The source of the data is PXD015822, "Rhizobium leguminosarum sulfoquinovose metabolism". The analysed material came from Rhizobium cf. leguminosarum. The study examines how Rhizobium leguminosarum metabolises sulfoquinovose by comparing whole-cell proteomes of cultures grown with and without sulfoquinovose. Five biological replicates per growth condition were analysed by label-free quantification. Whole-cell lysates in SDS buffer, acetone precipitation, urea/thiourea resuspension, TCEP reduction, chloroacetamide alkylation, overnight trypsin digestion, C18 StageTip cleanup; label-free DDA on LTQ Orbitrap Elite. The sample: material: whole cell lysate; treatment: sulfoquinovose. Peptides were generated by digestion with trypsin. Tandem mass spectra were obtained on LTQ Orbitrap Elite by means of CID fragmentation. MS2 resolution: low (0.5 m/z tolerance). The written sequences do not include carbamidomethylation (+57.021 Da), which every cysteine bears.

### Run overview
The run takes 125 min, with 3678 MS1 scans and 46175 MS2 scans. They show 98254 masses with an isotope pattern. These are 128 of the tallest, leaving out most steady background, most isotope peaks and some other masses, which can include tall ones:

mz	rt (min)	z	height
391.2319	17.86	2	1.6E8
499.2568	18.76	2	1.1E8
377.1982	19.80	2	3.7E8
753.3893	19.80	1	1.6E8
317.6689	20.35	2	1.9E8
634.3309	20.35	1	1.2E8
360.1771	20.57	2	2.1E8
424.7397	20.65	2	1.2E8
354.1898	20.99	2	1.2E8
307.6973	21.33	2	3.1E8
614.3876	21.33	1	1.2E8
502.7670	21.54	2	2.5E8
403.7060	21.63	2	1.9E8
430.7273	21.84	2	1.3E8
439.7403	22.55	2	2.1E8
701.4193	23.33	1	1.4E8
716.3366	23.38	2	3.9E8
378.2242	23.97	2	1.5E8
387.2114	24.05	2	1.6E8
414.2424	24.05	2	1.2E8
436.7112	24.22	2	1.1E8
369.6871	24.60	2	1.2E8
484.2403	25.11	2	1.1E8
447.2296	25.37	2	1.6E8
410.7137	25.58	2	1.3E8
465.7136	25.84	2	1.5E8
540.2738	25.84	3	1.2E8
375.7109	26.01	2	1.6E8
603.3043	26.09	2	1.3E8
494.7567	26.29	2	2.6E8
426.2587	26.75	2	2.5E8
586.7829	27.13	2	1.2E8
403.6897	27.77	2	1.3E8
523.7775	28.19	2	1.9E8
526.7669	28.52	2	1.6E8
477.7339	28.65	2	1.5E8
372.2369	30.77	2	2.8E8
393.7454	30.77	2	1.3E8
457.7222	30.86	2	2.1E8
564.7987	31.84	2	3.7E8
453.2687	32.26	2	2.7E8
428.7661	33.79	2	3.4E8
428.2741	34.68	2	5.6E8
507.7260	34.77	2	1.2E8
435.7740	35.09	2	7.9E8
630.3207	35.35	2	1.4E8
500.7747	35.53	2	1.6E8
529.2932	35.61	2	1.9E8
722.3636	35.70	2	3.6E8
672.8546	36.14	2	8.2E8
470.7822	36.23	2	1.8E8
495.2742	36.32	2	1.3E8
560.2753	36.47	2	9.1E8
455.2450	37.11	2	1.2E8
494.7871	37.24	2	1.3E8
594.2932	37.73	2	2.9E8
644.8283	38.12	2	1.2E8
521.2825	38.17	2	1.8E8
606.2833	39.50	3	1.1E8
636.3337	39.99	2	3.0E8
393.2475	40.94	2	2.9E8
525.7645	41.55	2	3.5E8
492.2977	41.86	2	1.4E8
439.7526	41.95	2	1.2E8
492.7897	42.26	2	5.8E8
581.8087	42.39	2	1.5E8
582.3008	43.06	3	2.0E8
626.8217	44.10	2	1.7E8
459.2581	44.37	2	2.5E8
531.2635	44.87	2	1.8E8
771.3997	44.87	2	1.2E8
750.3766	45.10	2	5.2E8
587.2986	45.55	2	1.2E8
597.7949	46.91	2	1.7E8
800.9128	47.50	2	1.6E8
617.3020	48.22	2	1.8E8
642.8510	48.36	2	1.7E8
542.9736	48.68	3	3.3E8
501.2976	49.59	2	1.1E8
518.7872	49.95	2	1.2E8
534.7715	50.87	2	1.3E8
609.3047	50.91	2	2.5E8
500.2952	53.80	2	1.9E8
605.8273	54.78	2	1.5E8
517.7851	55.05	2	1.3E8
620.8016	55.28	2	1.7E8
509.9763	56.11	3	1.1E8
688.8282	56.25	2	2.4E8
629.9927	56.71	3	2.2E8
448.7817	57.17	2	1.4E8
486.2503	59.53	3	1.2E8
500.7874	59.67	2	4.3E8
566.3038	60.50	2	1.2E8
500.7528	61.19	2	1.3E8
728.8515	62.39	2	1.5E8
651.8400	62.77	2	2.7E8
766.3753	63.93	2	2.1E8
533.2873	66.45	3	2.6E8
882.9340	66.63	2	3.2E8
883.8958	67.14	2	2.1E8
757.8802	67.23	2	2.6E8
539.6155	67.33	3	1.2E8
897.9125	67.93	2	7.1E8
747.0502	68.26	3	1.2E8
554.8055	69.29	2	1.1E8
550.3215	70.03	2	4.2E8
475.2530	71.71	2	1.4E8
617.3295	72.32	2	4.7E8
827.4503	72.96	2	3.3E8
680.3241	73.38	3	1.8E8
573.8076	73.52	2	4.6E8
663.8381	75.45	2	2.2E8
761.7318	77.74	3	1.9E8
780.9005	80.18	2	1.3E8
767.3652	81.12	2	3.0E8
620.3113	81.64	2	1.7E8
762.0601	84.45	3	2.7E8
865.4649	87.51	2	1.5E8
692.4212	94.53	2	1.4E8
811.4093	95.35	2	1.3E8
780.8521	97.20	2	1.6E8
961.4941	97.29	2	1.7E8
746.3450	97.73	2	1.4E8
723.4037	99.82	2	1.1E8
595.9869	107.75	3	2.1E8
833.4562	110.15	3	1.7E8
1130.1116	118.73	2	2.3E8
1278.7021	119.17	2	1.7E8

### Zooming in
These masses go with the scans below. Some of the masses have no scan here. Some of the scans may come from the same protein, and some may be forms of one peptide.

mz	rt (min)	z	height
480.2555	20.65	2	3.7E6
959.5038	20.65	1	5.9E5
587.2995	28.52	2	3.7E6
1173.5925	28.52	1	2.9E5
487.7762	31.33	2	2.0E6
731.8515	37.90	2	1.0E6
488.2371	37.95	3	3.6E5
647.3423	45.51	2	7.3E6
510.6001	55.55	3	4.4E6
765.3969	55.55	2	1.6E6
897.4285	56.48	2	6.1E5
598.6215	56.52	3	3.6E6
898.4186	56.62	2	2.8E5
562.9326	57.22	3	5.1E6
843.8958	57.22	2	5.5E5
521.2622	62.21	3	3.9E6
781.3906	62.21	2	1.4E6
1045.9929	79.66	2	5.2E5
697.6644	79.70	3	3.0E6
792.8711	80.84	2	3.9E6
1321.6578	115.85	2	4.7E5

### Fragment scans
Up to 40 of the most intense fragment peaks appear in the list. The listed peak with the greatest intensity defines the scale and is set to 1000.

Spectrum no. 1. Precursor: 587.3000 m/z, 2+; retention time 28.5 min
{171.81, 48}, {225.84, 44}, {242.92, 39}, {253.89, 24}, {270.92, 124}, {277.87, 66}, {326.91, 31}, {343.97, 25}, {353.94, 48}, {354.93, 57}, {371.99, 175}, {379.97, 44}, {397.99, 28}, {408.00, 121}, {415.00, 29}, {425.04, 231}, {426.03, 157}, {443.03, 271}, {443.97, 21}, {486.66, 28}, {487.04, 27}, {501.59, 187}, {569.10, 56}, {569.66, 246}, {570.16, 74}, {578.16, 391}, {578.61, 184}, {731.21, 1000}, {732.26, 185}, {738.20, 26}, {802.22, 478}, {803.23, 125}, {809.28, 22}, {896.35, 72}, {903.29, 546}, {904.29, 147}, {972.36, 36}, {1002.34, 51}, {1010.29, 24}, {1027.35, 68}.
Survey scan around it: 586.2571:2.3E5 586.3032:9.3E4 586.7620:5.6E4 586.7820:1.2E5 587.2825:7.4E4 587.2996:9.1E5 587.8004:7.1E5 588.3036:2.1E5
Peptide: GNVTAPQEVMK 0.99
Source protein: Isoleucine--tRNA ligase (ileS, A0A7Y2RAQ8, Rhizobium laguerreae)
Explained peaks:
- y2 +MK, 277.87
- y6, 731.21
- y7 +A, 802.22
- y8 +T, 903.29
- y9 +V, 1002.34
- y9²⁺, 501.59
- b2 +GN, 171.81
- b3 +V, 270.92
- b4 +T, 371.99
- b5 +A, 443.03
- b9, 896.35
- b10 +M, 1027.35
- b3-NH3, 253.89
- b4-H2O, 353.94
- b4-NH3, 354.93
- b5-H2O, 425.04
- b10-NH3, 1010.29
- a3, 242.92
- a4, 343.97
- a5, 415.00
- prec-H2O²⁺, 578.16
- b5 13C, 443.97
- y6 13C, 732.26
- y7 13C, 803.23
- y8 13C, 904.29

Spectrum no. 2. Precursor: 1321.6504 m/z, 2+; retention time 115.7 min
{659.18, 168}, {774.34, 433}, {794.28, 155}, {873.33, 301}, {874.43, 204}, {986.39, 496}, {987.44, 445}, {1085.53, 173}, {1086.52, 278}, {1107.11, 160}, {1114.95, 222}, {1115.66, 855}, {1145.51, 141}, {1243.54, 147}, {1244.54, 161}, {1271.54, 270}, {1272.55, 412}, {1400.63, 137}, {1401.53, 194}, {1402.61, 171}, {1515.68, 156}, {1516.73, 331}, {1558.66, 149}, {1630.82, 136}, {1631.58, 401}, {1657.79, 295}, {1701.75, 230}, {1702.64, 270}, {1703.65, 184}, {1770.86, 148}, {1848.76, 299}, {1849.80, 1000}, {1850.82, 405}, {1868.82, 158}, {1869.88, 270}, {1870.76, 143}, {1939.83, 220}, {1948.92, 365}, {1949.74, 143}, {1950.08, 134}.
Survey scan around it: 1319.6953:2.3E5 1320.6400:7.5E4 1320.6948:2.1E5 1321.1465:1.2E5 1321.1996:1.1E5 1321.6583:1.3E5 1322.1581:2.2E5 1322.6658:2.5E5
Peptide: AWGVPIAVFADDEGEVLVDEAVNAR 0.99
Source protein: Isoleucine--tRNA ligase (ileS, A0A7Y2RAQ8, Rhizobium laguerreae)
Explained peaks:
- y6, 659.18
- y7 +D, 774.34
- y8 +V, 873.33
- y9 +L, 986.39
- y10 +V, 1085.53
- y12 +GE, 1271.54
- y13 +E, 1400.63
- y14 +D, 1515.68
- y15 +D, 1630.82
- y16 +A, 1701.75
- y17 +F, 1848.76
- y21²⁺, 1114.95
- b8, 794.28
- b18, 1868.82
- y8 13C, 874.43
- y16 13C, 1702.64

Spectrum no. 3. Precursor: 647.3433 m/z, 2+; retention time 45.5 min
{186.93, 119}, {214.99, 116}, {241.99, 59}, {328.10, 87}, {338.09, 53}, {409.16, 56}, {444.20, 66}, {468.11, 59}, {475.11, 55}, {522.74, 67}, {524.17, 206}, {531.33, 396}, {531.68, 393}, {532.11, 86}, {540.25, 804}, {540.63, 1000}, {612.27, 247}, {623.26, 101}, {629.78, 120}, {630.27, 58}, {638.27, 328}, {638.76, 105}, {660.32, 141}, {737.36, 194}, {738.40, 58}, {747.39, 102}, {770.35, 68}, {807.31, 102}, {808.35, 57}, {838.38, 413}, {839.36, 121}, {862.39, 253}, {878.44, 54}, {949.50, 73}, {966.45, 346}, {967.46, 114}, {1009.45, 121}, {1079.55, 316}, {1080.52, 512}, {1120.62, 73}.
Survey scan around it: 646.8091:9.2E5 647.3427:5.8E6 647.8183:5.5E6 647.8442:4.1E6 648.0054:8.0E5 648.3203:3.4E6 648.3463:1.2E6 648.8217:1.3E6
Peptide: TIIQTNVDAYR 0.99
Source protein: Isoleucine--tRNA ligase (ileS, A0A7Y2RAQ8, Rhizobium laguerreae)
Explained peaks:
- y2 +YR, 338.09
- y3 +A, 409.16
- y4 +D, 524.17
- y5 +V, 623.26
- y6 +N, 737.36
- y7 +T, 838.38
- y8 +Q, 966.45
- y9 +I, 1079.55
- y9²⁺, 540.63
- b2 +TI, 214.99
- b3 +I, 328.10
- b7, 770.35
- y8-NH3, 949.50
- y9-H2O²⁺, 531.33
- prec-H2O²⁺, 638.27
- y6 13C, 738.40
- y7 13C, 839.36
- y8 13C, 967.46

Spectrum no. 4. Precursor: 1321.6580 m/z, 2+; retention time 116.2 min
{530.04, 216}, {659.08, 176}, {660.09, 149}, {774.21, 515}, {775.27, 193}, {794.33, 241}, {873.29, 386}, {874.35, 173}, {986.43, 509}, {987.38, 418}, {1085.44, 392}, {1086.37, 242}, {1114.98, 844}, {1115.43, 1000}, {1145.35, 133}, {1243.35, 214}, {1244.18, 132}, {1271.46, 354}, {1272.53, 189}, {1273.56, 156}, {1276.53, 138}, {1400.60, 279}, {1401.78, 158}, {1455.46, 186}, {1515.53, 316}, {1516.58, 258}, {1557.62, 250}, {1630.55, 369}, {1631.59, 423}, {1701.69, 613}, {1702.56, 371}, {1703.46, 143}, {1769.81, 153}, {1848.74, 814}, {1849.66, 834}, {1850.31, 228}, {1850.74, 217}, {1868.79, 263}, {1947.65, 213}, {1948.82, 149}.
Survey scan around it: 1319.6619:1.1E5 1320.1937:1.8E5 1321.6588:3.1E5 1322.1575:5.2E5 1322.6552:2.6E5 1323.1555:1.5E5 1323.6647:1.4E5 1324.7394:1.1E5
Same precursor as scan 2. Recurring here: that scan's y10, y12, y13, y14, y15, y16, y17 and y21²⁺.
Peptide: AWGVPIAVFADDEGEVLVDEAVNAR 0.99
Source protein: Isoleucine--tRNA ligase (ileS, A0A7Y2RAQ8, Rhizobium laguerreae)
Explained peaks:
- y5, 530.04
- y6 +E, 659.08
- y7 +D, 774.21
- y8 +V, 873.29
- y9 +L, 986.43
- y10 +V, 1085.44
- y12 +GE, 1271.46
- y13 +E, 1400.60
- y14 +D, 1515.53
- y15 +D, 1630.55
- y16 +A, 1701.69
- y17 +F, 1848.74
- y18 +V, 1947.65
- y21²⁺ +PIA, 1115.43
- b8, 794.33
- b15, 1557.62
- b17 +VL, 1769.81
- b18 +V, 1868.79
- y7 13C, 775.27
- y8 13C, 874.35
- y10 13C, 1086.37
- y12 13C, 1272.53
- y13 13C, 1401.78
- y14 13C, 1516.58
- y15 13C, 1631.59
- y16 13C, 1702.56
- y17 13C, 1849.66
- y18 13C, 1948.82

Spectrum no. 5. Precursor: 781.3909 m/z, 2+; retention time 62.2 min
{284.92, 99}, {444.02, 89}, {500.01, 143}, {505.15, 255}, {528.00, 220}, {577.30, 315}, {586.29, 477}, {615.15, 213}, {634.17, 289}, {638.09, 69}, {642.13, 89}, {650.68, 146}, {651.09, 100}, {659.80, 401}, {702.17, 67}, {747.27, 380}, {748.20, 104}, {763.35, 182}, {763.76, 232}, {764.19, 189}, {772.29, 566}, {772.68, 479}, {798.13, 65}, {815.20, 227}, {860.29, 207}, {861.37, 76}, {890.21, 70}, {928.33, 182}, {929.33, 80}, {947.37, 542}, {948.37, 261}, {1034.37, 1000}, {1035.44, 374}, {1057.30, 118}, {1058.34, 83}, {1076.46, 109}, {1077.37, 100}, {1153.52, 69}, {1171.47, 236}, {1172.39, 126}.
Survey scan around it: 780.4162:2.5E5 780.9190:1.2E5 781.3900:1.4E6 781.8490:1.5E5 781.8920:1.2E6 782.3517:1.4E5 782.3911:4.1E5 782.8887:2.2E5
Peptide: GWFHSSLLESAATR 0.99
Source protein: Isoleucine--tRNA ligase (ileS, A0A7Y2RAQ8, Rhizobium laguerreae)
Explained peaks:
- y5, 505.15
- y6 +E, 634.17
- y7 +L, 747.27
- y8 +L, 860.29
- y9 +S, 947.37
- y10 +S, 1034.37
- y11 +H, 1171.47
- y11²⁺, 586.29
- y12²⁺ +F, 659.80
- b4, 528.00
- b5 +S, 615.15
- b6 +S, 702.17
- b7 +L, 815.20
- b8 +L, 928.33
- b9 +E, 1057.30
- y11-H2O, 1153.52
- y11-H2O²⁺, 577.30
- y12-H2O²⁺, 650.68
- b7-NH3, 798.13
- a4, 500.01
- prec-H2O²⁺, 772.29
- y7 13C, 748.20
- y8 13C, 861.37
- y9 13C, 948.37
- y10 13C, 1035.44
- b9 13C, 1058.34
- y11 13C, 1172.39

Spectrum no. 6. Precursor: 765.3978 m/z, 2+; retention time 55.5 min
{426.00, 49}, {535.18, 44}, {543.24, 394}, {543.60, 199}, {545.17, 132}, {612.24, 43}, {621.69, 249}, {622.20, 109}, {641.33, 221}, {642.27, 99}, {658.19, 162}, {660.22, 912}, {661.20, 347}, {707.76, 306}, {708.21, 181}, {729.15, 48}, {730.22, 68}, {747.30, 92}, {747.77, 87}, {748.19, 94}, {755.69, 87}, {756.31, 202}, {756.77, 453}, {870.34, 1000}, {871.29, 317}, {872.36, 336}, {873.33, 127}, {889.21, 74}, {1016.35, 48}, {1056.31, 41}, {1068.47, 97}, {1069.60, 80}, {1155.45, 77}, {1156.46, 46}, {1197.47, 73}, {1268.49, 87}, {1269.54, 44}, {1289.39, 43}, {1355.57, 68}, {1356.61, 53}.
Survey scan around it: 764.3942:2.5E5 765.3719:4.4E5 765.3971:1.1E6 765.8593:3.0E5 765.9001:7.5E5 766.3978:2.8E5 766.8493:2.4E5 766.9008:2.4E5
Peptide: AMIEGRPDWVLSR 0.99
Source protein: Isoleucine--tRNA ligase (ileS, A0A7Y2RAQ8, Rhizobium laguerreae)
Explained peaks:
- y5, 660.22
- y7 +PD, 872.36
- y9²⁺ +GR, 543.24
- b6, 658.19
- b8 +PD, 870.34
- b9 +W, 1056.31
- b10 +V, 1155.45
- b11 +L, 1268.49
- b12 +S, 1355.57
- y9-NH3, 1068.47
- y10-NH3, 1197.47
- prec-H2O²⁺, 756.77
- y5 13C, 661.20
- b8 13C, 871.29
- y7 13C, 873.33
- y9-NH3 13C, 1069.60
- b10 13C, 1156.46
- b11 13C, 1269.54
- b12 13C, 1356.61

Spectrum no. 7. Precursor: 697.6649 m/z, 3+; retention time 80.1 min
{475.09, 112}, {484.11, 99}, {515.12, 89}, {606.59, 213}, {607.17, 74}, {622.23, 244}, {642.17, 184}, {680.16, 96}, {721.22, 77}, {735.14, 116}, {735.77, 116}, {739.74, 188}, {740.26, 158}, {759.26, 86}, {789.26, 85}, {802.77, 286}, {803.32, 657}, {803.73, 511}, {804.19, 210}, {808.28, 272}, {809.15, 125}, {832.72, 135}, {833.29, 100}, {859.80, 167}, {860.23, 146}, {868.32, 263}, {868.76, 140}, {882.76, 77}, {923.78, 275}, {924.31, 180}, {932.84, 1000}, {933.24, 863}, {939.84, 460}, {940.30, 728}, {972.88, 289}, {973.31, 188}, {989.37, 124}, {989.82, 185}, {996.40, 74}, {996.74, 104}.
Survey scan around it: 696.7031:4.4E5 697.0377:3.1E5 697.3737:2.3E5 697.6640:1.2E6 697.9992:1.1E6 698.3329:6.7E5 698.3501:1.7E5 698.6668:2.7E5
Peptide: ILEAFEHEGADAWFAEGAK 0.99
Source protein: Isoleucine--tRNA ligase (ileS, A0A7Y2RAQ8, Rhizobium laguerreae)
Explained peaks:
- y5, 475.09
- y6 +F, 622.23
- y7 +W, 808.28
- y14²⁺, 759.26
- y15²⁺ +F, 832.72
- y16²⁺ +A, 868.32
- y17²⁺ +E, 932.84
- y18²⁺ +L, 989.82
- b11²⁺, 607.17
- b12²⁺ +A, 642.17
- b18²⁺, 972.88

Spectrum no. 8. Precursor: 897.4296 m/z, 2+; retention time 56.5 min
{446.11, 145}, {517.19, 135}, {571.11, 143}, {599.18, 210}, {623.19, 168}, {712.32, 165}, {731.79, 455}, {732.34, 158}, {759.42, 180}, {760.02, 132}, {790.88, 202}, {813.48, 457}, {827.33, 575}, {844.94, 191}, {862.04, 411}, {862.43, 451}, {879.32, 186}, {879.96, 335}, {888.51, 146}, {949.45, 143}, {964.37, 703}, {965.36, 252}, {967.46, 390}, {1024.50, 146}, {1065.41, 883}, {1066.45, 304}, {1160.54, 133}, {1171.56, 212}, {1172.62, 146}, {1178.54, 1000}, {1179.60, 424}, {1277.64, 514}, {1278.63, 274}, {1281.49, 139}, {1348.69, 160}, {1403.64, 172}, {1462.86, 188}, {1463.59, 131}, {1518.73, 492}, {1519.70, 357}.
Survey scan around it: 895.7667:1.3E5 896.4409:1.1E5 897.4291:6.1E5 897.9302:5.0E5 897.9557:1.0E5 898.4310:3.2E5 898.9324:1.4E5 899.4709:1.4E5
Peptide: APYNAVLTHGFTMDEK 0.99
Source protein: Isoleucine--tRNA ligase (ileS, A0A7Y2RAQ8, Rhizobium laguerreae)
Explained peaks:
- y5, 623.19
- y7 +GF, 827.33
- y8 +H, 964.37
- y9 +T, 1065.41
- y10 +L, 1178.54
- y11 +V, 1277.64
- y12 +A, 1348.69
- y13 +N, 1462.86
- y13²⁺, 731.79
- y14²⁺ +Y, 813.48
- y15²⁺ +P, 862.04
- b4, 446.11
- b5 +A, 517.19
- b9, 967.46
- b10 +G, 1024.50
- b11 +F, 1171.56
- b13 +TM, 1403.64
- b14 +D, 1518.73
- b14²⁺, 760.02
- y10-H2O, 1160.54
- b6-NH3, 599.18
- b7-NH3, 712.32
- b9-H2O, 949.45
- prec-H2O²⁺, 888.51
- y8 13C, 965.36
- y9 13C, 1066.45
- b11 13C, 1172.62
- y10 13C, 1179.60
- y11 13C, 1278.63
- b14 13C, 1519.70

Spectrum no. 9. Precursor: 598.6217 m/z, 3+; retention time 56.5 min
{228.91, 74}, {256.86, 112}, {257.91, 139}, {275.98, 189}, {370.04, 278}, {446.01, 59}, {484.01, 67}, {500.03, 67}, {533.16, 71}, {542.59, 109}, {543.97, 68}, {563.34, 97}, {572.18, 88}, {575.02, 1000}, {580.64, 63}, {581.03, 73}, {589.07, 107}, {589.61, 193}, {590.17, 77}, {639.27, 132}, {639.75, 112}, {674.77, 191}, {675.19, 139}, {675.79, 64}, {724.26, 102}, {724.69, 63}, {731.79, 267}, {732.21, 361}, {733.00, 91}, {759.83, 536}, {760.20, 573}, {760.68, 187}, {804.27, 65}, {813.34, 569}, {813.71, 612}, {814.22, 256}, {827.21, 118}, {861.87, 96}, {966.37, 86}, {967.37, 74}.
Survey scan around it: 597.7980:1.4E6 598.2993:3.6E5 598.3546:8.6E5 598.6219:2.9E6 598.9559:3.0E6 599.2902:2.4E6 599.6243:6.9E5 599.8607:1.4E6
The same neutral mass as scan 8, in a different charge state and at about the same time. The peaks in common include scan 8's b4, b14²⁺, y7, y13²⁺, y14²⁺ and y15²⁺.
Peptide: APYNAVLTHGFTMDEK 0.99
Source protein: Isoleucine--tRNA ligase (ileS, A0A7Y2RAQ8, Rhizobium laguerreae)
Explained peaks:
- y2 +EK, 275.98
- y7, 827.21
- y9²⁺ +TH, 533.16
- y10²⁺ +L, 589.61
- y11²⁺ +V, 639.27
- y12²⁺ +A, 674.77
- y13²⁺ +N, 732.21
- y14²⁺ +Y, 813.71
- y15²⁺ +P, 861.87
- y15³⁺, 575.02
- b4, 446.01
- b14²⁺, 760.20

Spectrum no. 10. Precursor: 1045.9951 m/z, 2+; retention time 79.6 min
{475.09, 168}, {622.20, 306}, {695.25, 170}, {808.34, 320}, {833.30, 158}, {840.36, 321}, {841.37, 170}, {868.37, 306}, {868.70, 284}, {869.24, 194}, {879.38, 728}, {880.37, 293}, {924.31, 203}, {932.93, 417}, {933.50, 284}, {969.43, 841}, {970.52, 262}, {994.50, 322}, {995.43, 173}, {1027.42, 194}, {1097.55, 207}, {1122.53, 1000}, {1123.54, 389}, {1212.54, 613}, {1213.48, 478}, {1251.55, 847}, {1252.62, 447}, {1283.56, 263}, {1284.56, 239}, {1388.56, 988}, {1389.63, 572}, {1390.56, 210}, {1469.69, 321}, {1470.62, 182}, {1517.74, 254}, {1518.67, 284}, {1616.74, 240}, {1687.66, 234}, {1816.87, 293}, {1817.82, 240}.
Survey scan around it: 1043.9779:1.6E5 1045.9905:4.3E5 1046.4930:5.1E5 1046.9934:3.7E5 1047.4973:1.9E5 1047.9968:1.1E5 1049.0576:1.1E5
The same neutral mass as scan 7, in a different charge state and at about the same time. Recurring here: scan 7's y5, y6, y7, y16²⁺ and y17²⁺.
Peptide: ILEAFEHEGADAWFAEGAK 0.99
Source protein: Isoleucine--tRNA ligase (ileS, A0A7Y2RAQ8, Rhizobium laguerreae)
Explained peaks:
- y5, 475.09
- y6 +F, 622.20
- y7 +W, 808.34
- y8 +A, 879.38
- y9 +D, 994.50
- y11 +GA, 1122.53
- y12 +E, 1251.55
- y13 +H, 1388.56
- y13²⁺, 695.25
- y14 +E, 1517.74
- y15²⁺ +F, 833.30
- y16²⁺ +A, 868.37
- y17²⁺ +E, 932.93
- b7, 840.36
- b8 +E, 969.43
- b10 +GA, 1097.55
- b11 +D, 1212.54
- b12 +A, 1283.56
- b13 +W, 1469.69
- b14 +F, 1616.74
- b15 +A, 1687.66
- b16 +E, 1816.87
- b7 13C, 841.37
- y8 13C, 880.37
- b8 13C, 970.52
- y9 13C, 995.43
- y11 13C, 1123.54
- b11 13C, 1213.48
- y12 13C, 1252.62
- b12 13C, 1284.56
- y13 13C, 1389.63
- b13 13C, 1470.62
- y14 13C, 1518.67
- b16 13C, 1817.82

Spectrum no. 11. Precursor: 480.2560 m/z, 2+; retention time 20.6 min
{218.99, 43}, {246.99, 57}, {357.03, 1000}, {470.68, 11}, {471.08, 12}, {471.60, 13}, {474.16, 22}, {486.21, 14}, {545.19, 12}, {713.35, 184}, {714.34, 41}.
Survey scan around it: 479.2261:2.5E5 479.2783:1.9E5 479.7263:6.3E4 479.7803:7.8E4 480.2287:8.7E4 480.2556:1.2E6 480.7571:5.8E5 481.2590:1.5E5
Peptide: FVPAAGQNR 0.90
Source protein: Isoleucine--tRNA ligase (ileS, A0A7Y2RAQ8, Rhizobium laguerreae)
Explained peaks:
- y4, 474.16
- y7 +PAA, 713.35
- y7²⁺, 357.03
- b2 +FV, 246.99
- b5 +PAA, 486.21
- a2, 218.99
- y7 13C, 714.34

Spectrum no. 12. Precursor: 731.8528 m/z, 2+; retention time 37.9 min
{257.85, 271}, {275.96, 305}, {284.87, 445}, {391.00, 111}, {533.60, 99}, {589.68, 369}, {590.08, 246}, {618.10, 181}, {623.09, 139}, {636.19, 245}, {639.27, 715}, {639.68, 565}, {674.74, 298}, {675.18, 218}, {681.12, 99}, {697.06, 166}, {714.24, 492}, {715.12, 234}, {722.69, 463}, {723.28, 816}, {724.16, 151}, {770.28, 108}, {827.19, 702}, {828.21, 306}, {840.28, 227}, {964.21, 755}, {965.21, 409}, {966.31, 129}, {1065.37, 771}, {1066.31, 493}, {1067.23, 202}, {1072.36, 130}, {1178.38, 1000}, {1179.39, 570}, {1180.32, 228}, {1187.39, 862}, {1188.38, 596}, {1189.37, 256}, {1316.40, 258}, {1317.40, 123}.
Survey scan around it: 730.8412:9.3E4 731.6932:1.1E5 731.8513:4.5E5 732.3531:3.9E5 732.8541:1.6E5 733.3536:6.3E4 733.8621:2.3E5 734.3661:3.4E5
Against scan 9, this peptide measures about 331.15 Da lighter. Recurring here: scan 9's y2, y7, y9²⁺, y10²⁺, y11²⁺ and y12²⁺.
Peptide: NAVLTHGFTMDEK 0.99
Source protein: Isoleucine--tRNA ligase (ileS, A0A7Y2RAQ8, Rhizobium laguerreae)
Explained peaks:
- y2 +EK, 275.96
- y3 +D, 391.00
- y5 +TM, 623.09
- y6 +F, 770.28
- y7 +G, 827.19
- y8 +H, 964.21
- y9 +T, 1065.37
- y9²⁺, 533.60
- y10 +L, 1178.38
- y10²⁺, 589.68
- y11²⁺ +V, 639.27
- y12²⁺ +A, 674.74
- b3 +NAV, 284.87
- b6 +LTH, 636.19
- b8 +GF, 840.28
- b10 +TM, 1072.36
- b11 +D, 1187.39
- b12 +E, 1316.40
- b6-H2O, 618.10
- b7-H2O, 675.18
- prec-H2O²⁺, 722.69
- y7 13C, 828.21
- y8 13C, 965.21
- y9 13C, 1066.31
- y10 13C, 1179.39
- b11 13C, 1188.38
- b12 13C, 1317.40

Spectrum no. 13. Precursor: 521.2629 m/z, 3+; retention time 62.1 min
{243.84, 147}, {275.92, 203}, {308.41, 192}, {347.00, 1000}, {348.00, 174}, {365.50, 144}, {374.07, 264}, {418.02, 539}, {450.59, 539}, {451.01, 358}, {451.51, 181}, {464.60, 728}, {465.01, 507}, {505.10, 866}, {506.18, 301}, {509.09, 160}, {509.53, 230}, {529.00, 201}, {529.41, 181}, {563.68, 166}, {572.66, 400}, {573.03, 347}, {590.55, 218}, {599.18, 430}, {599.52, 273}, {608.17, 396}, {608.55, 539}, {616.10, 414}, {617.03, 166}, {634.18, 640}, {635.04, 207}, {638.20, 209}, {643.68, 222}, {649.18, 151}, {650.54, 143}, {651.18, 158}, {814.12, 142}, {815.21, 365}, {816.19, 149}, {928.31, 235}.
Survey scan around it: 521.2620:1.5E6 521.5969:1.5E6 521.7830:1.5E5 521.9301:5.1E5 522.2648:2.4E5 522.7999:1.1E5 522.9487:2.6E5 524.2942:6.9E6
The same neutral mass as scan 5, at another charge and at about the same time. Shared peaks include that scan's b7, b8, y5 and y6.
Peptide: GWFHSSLLESAATR 0.99
Source protein: Isoleucine--tRNA ligase (ileS, A0A7Y2RAQ8, Rhizobium laguerreae)
Explained peaks:
- y2 +TR, 275.92
- y3 +A, 347.00
- y4 +A, 418.02
- y5 +S, 505.10
- y6 +E, 634.18
- y7²⁺ +L, 374.07
- b2 +GW, 243.84
- b7, 815.21
- b8 +L, 928.31
- b8²⁺, 464.60
- b9²⁺ +E, 529.00
- b10²⁺ +S, 572.66
- b11²⁺ +A, 608.55
- b12²⁺ +A, 643.68
- b10-H2O²⁺, 563.68
- b11-H2O²⁺, 599.18
- y5 13C, 506.18
- y6 13C, 635.04
- b7 13C, 816.19

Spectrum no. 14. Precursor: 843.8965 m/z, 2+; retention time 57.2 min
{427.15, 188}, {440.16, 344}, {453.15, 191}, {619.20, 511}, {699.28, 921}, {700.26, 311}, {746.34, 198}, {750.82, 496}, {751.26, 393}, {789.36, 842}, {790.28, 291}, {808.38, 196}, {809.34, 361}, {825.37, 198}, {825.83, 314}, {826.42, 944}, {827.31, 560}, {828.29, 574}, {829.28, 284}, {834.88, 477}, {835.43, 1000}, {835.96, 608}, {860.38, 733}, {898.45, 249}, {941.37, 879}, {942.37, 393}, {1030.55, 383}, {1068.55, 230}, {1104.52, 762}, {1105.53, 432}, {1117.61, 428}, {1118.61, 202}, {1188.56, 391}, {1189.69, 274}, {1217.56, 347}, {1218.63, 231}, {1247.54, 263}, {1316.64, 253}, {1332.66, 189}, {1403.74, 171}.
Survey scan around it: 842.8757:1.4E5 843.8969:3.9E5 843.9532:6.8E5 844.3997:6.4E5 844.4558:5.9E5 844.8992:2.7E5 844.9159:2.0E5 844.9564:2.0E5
Peptide: WPADLYLEGSDQHR 0.99
Source protein: Isoleucine--tRNA ligase (ileS, A0A7Y2RAQ8, Rhizobium laguerreae)
Explained peaks:
- y3 +QHR, 440.16
- y6 +GSD, 699.28
- y7 +E, 828.29
- y8 +L, 941.37
- y9 +Y, 1104.52
- y10 +L, 1217.56
- y11 +D, 1332.66
- y12 +A, 1403.74
- y13²⁺ +P, 750.82
- b6, 746.34
- b11, 1247.54
- b4-NH3, 453.15
- prec-H2O²⁺, 834.88
- y6 13C, 700.26
- y7 13C, 829.28
- y8 13C, 942.37
- y9 13C, 1105.53
- y10 13C, 1218.63

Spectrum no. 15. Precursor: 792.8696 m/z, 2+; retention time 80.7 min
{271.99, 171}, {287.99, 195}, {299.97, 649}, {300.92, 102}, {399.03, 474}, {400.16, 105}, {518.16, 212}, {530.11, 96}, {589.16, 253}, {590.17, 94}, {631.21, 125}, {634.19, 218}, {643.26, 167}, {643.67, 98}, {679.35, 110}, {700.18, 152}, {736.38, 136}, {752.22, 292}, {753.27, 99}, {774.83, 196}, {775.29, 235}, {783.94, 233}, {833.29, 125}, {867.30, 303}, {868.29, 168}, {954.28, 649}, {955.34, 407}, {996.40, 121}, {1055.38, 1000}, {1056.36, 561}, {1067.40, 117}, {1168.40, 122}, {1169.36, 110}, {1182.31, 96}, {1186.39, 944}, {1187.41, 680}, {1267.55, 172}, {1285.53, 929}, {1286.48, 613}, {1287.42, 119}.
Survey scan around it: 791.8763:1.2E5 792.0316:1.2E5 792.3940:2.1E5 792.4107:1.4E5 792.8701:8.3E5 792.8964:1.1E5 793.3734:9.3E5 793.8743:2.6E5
Peptide: LWVMTSDYADDLR 0.99
Source protein: Isoleucine--tRNA ligase (ileS, A0A7Y2RAQ8, Rhizobium laguerreae)
Explained peaks:
- y2 +LR, 287.99
- y4 +DD, 518.16
- y5 +A, 589.16
- y6 +Y, 752.22
- y7 +D, 867.30
- y8 +S, 954.28
- y9 +T, 1055.38
- y10 +M, 1186.39
- y11 +V, 1285.53
- y11²⁺, 643.26
- y12²⁺ +W, 736.38
- b2 +LW, 299.97
- b3 +V, 399.03
- b4 +M, 530.11
- b5 +T, 631.21
- b7 +SD, 833.29
- b8 +Y, 996.40
- b9 +A, 1067.40
- b10 +D, 1182.31
- y10-H2O, 1168.40
- y11-H2O²⁺, 634.19
- b6-H2O, 700.18
- a2, 271.99
- prec-H2O²⁺, 783.94
- b3 13C, 400.16
- y5 13C, 590.17
- y6 13C, 753.27
- y7 13C, 868.29
- y8 13C, 955.34
- y9 13C, 1056.36
- y10 13C, 1187.41
- y11 13C, 1286.48

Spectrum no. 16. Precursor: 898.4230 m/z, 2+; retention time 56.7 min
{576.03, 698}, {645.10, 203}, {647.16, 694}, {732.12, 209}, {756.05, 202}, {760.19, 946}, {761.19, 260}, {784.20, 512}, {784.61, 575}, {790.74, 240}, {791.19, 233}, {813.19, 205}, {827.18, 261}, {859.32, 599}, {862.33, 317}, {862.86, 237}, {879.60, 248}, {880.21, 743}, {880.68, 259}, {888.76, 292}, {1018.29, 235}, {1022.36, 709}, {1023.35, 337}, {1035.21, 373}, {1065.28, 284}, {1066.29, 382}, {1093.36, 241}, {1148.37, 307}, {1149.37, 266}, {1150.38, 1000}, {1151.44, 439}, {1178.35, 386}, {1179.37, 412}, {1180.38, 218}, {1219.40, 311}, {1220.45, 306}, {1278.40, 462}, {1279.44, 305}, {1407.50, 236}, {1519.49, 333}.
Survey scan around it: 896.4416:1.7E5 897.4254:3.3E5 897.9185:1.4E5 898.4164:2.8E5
Peptide: APYDAVLTHGFTMDEK via the M+1 peak 0.65
Source protein: Isoleucine--tRNA ligase (ileS, A0A7Y2RAQ8, Rhizobium laguerreae) (or a close relative), if the peptide is right
Explained peaks:
- y7, 827.18
- y9 +TH, 1065.28
- y10 +L, 1178.35
- y13²⁺ +DAV, 732.12
- y15²⁺ +PY, 862.33
- b14, 1519.49
- b14²⁺, 760.19
- b8-H2O, 813.19
- prec-H2O²⁺, 888.76

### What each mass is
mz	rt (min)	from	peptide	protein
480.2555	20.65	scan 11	FVPAAGQNR	ileS
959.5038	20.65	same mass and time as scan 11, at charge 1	FVPAAGQNR	ileS
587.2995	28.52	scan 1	GNVTAPQEVMK	ileS
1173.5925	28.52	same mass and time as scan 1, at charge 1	GNVTAPQEVMK	ileS
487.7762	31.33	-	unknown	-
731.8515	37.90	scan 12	NAVLTHGFTMDEK	ileS
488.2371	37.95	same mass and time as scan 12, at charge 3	NAVLTHGFTMDEK	ileS
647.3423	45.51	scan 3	TIIQTNVDAYR	ileS
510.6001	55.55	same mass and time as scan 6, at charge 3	AMIEGRPDWVLSR	ileS
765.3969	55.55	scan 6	AMIEGRPDWVLSR	ileS
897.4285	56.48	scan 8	APYNAVLTHGFTMDEK	ileS
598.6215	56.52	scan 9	APYNAVLTHGFTMDEK	ileS
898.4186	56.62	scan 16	APYDAVLTHGFTMDEK via the M+1 peak (uncertain)	ileS (or a close relative), if the peptide is right
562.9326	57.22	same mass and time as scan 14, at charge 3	WPADLYLEGSDQHR	ileS
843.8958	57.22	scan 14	WPADLYLEGSDQHR	ileS
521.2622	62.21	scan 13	GWFHSSLLESAATR	ileS
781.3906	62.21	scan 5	GWFHSSLLESAATR	ileS
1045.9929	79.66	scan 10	ILEAFEHEGADAWFAEGAK	ileS
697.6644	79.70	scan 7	ILEAFEHEGADAWFAEGAK	ileS
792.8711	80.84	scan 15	LWVMTSDYADDLR	ileS
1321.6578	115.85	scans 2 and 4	AWGVPIAVFADDEGEVLVDEAVNAR	ileS

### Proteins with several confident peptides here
- Scans 1, 2, 3, 4, 5, 6, 7, 8, 9, 10, 11, 12, 13, 14 and 15: 11 peptides of Isoleucine--tRNA ligase (ileS, A0A7Y2RAQ8, Rhizobium laguerreae). These scans cover residues 478-486, 489-501, 504-547, 589-616, 619-634, 643-653, 662-674 and 678-688 of its 963 residues. Scan 16 may belong here too.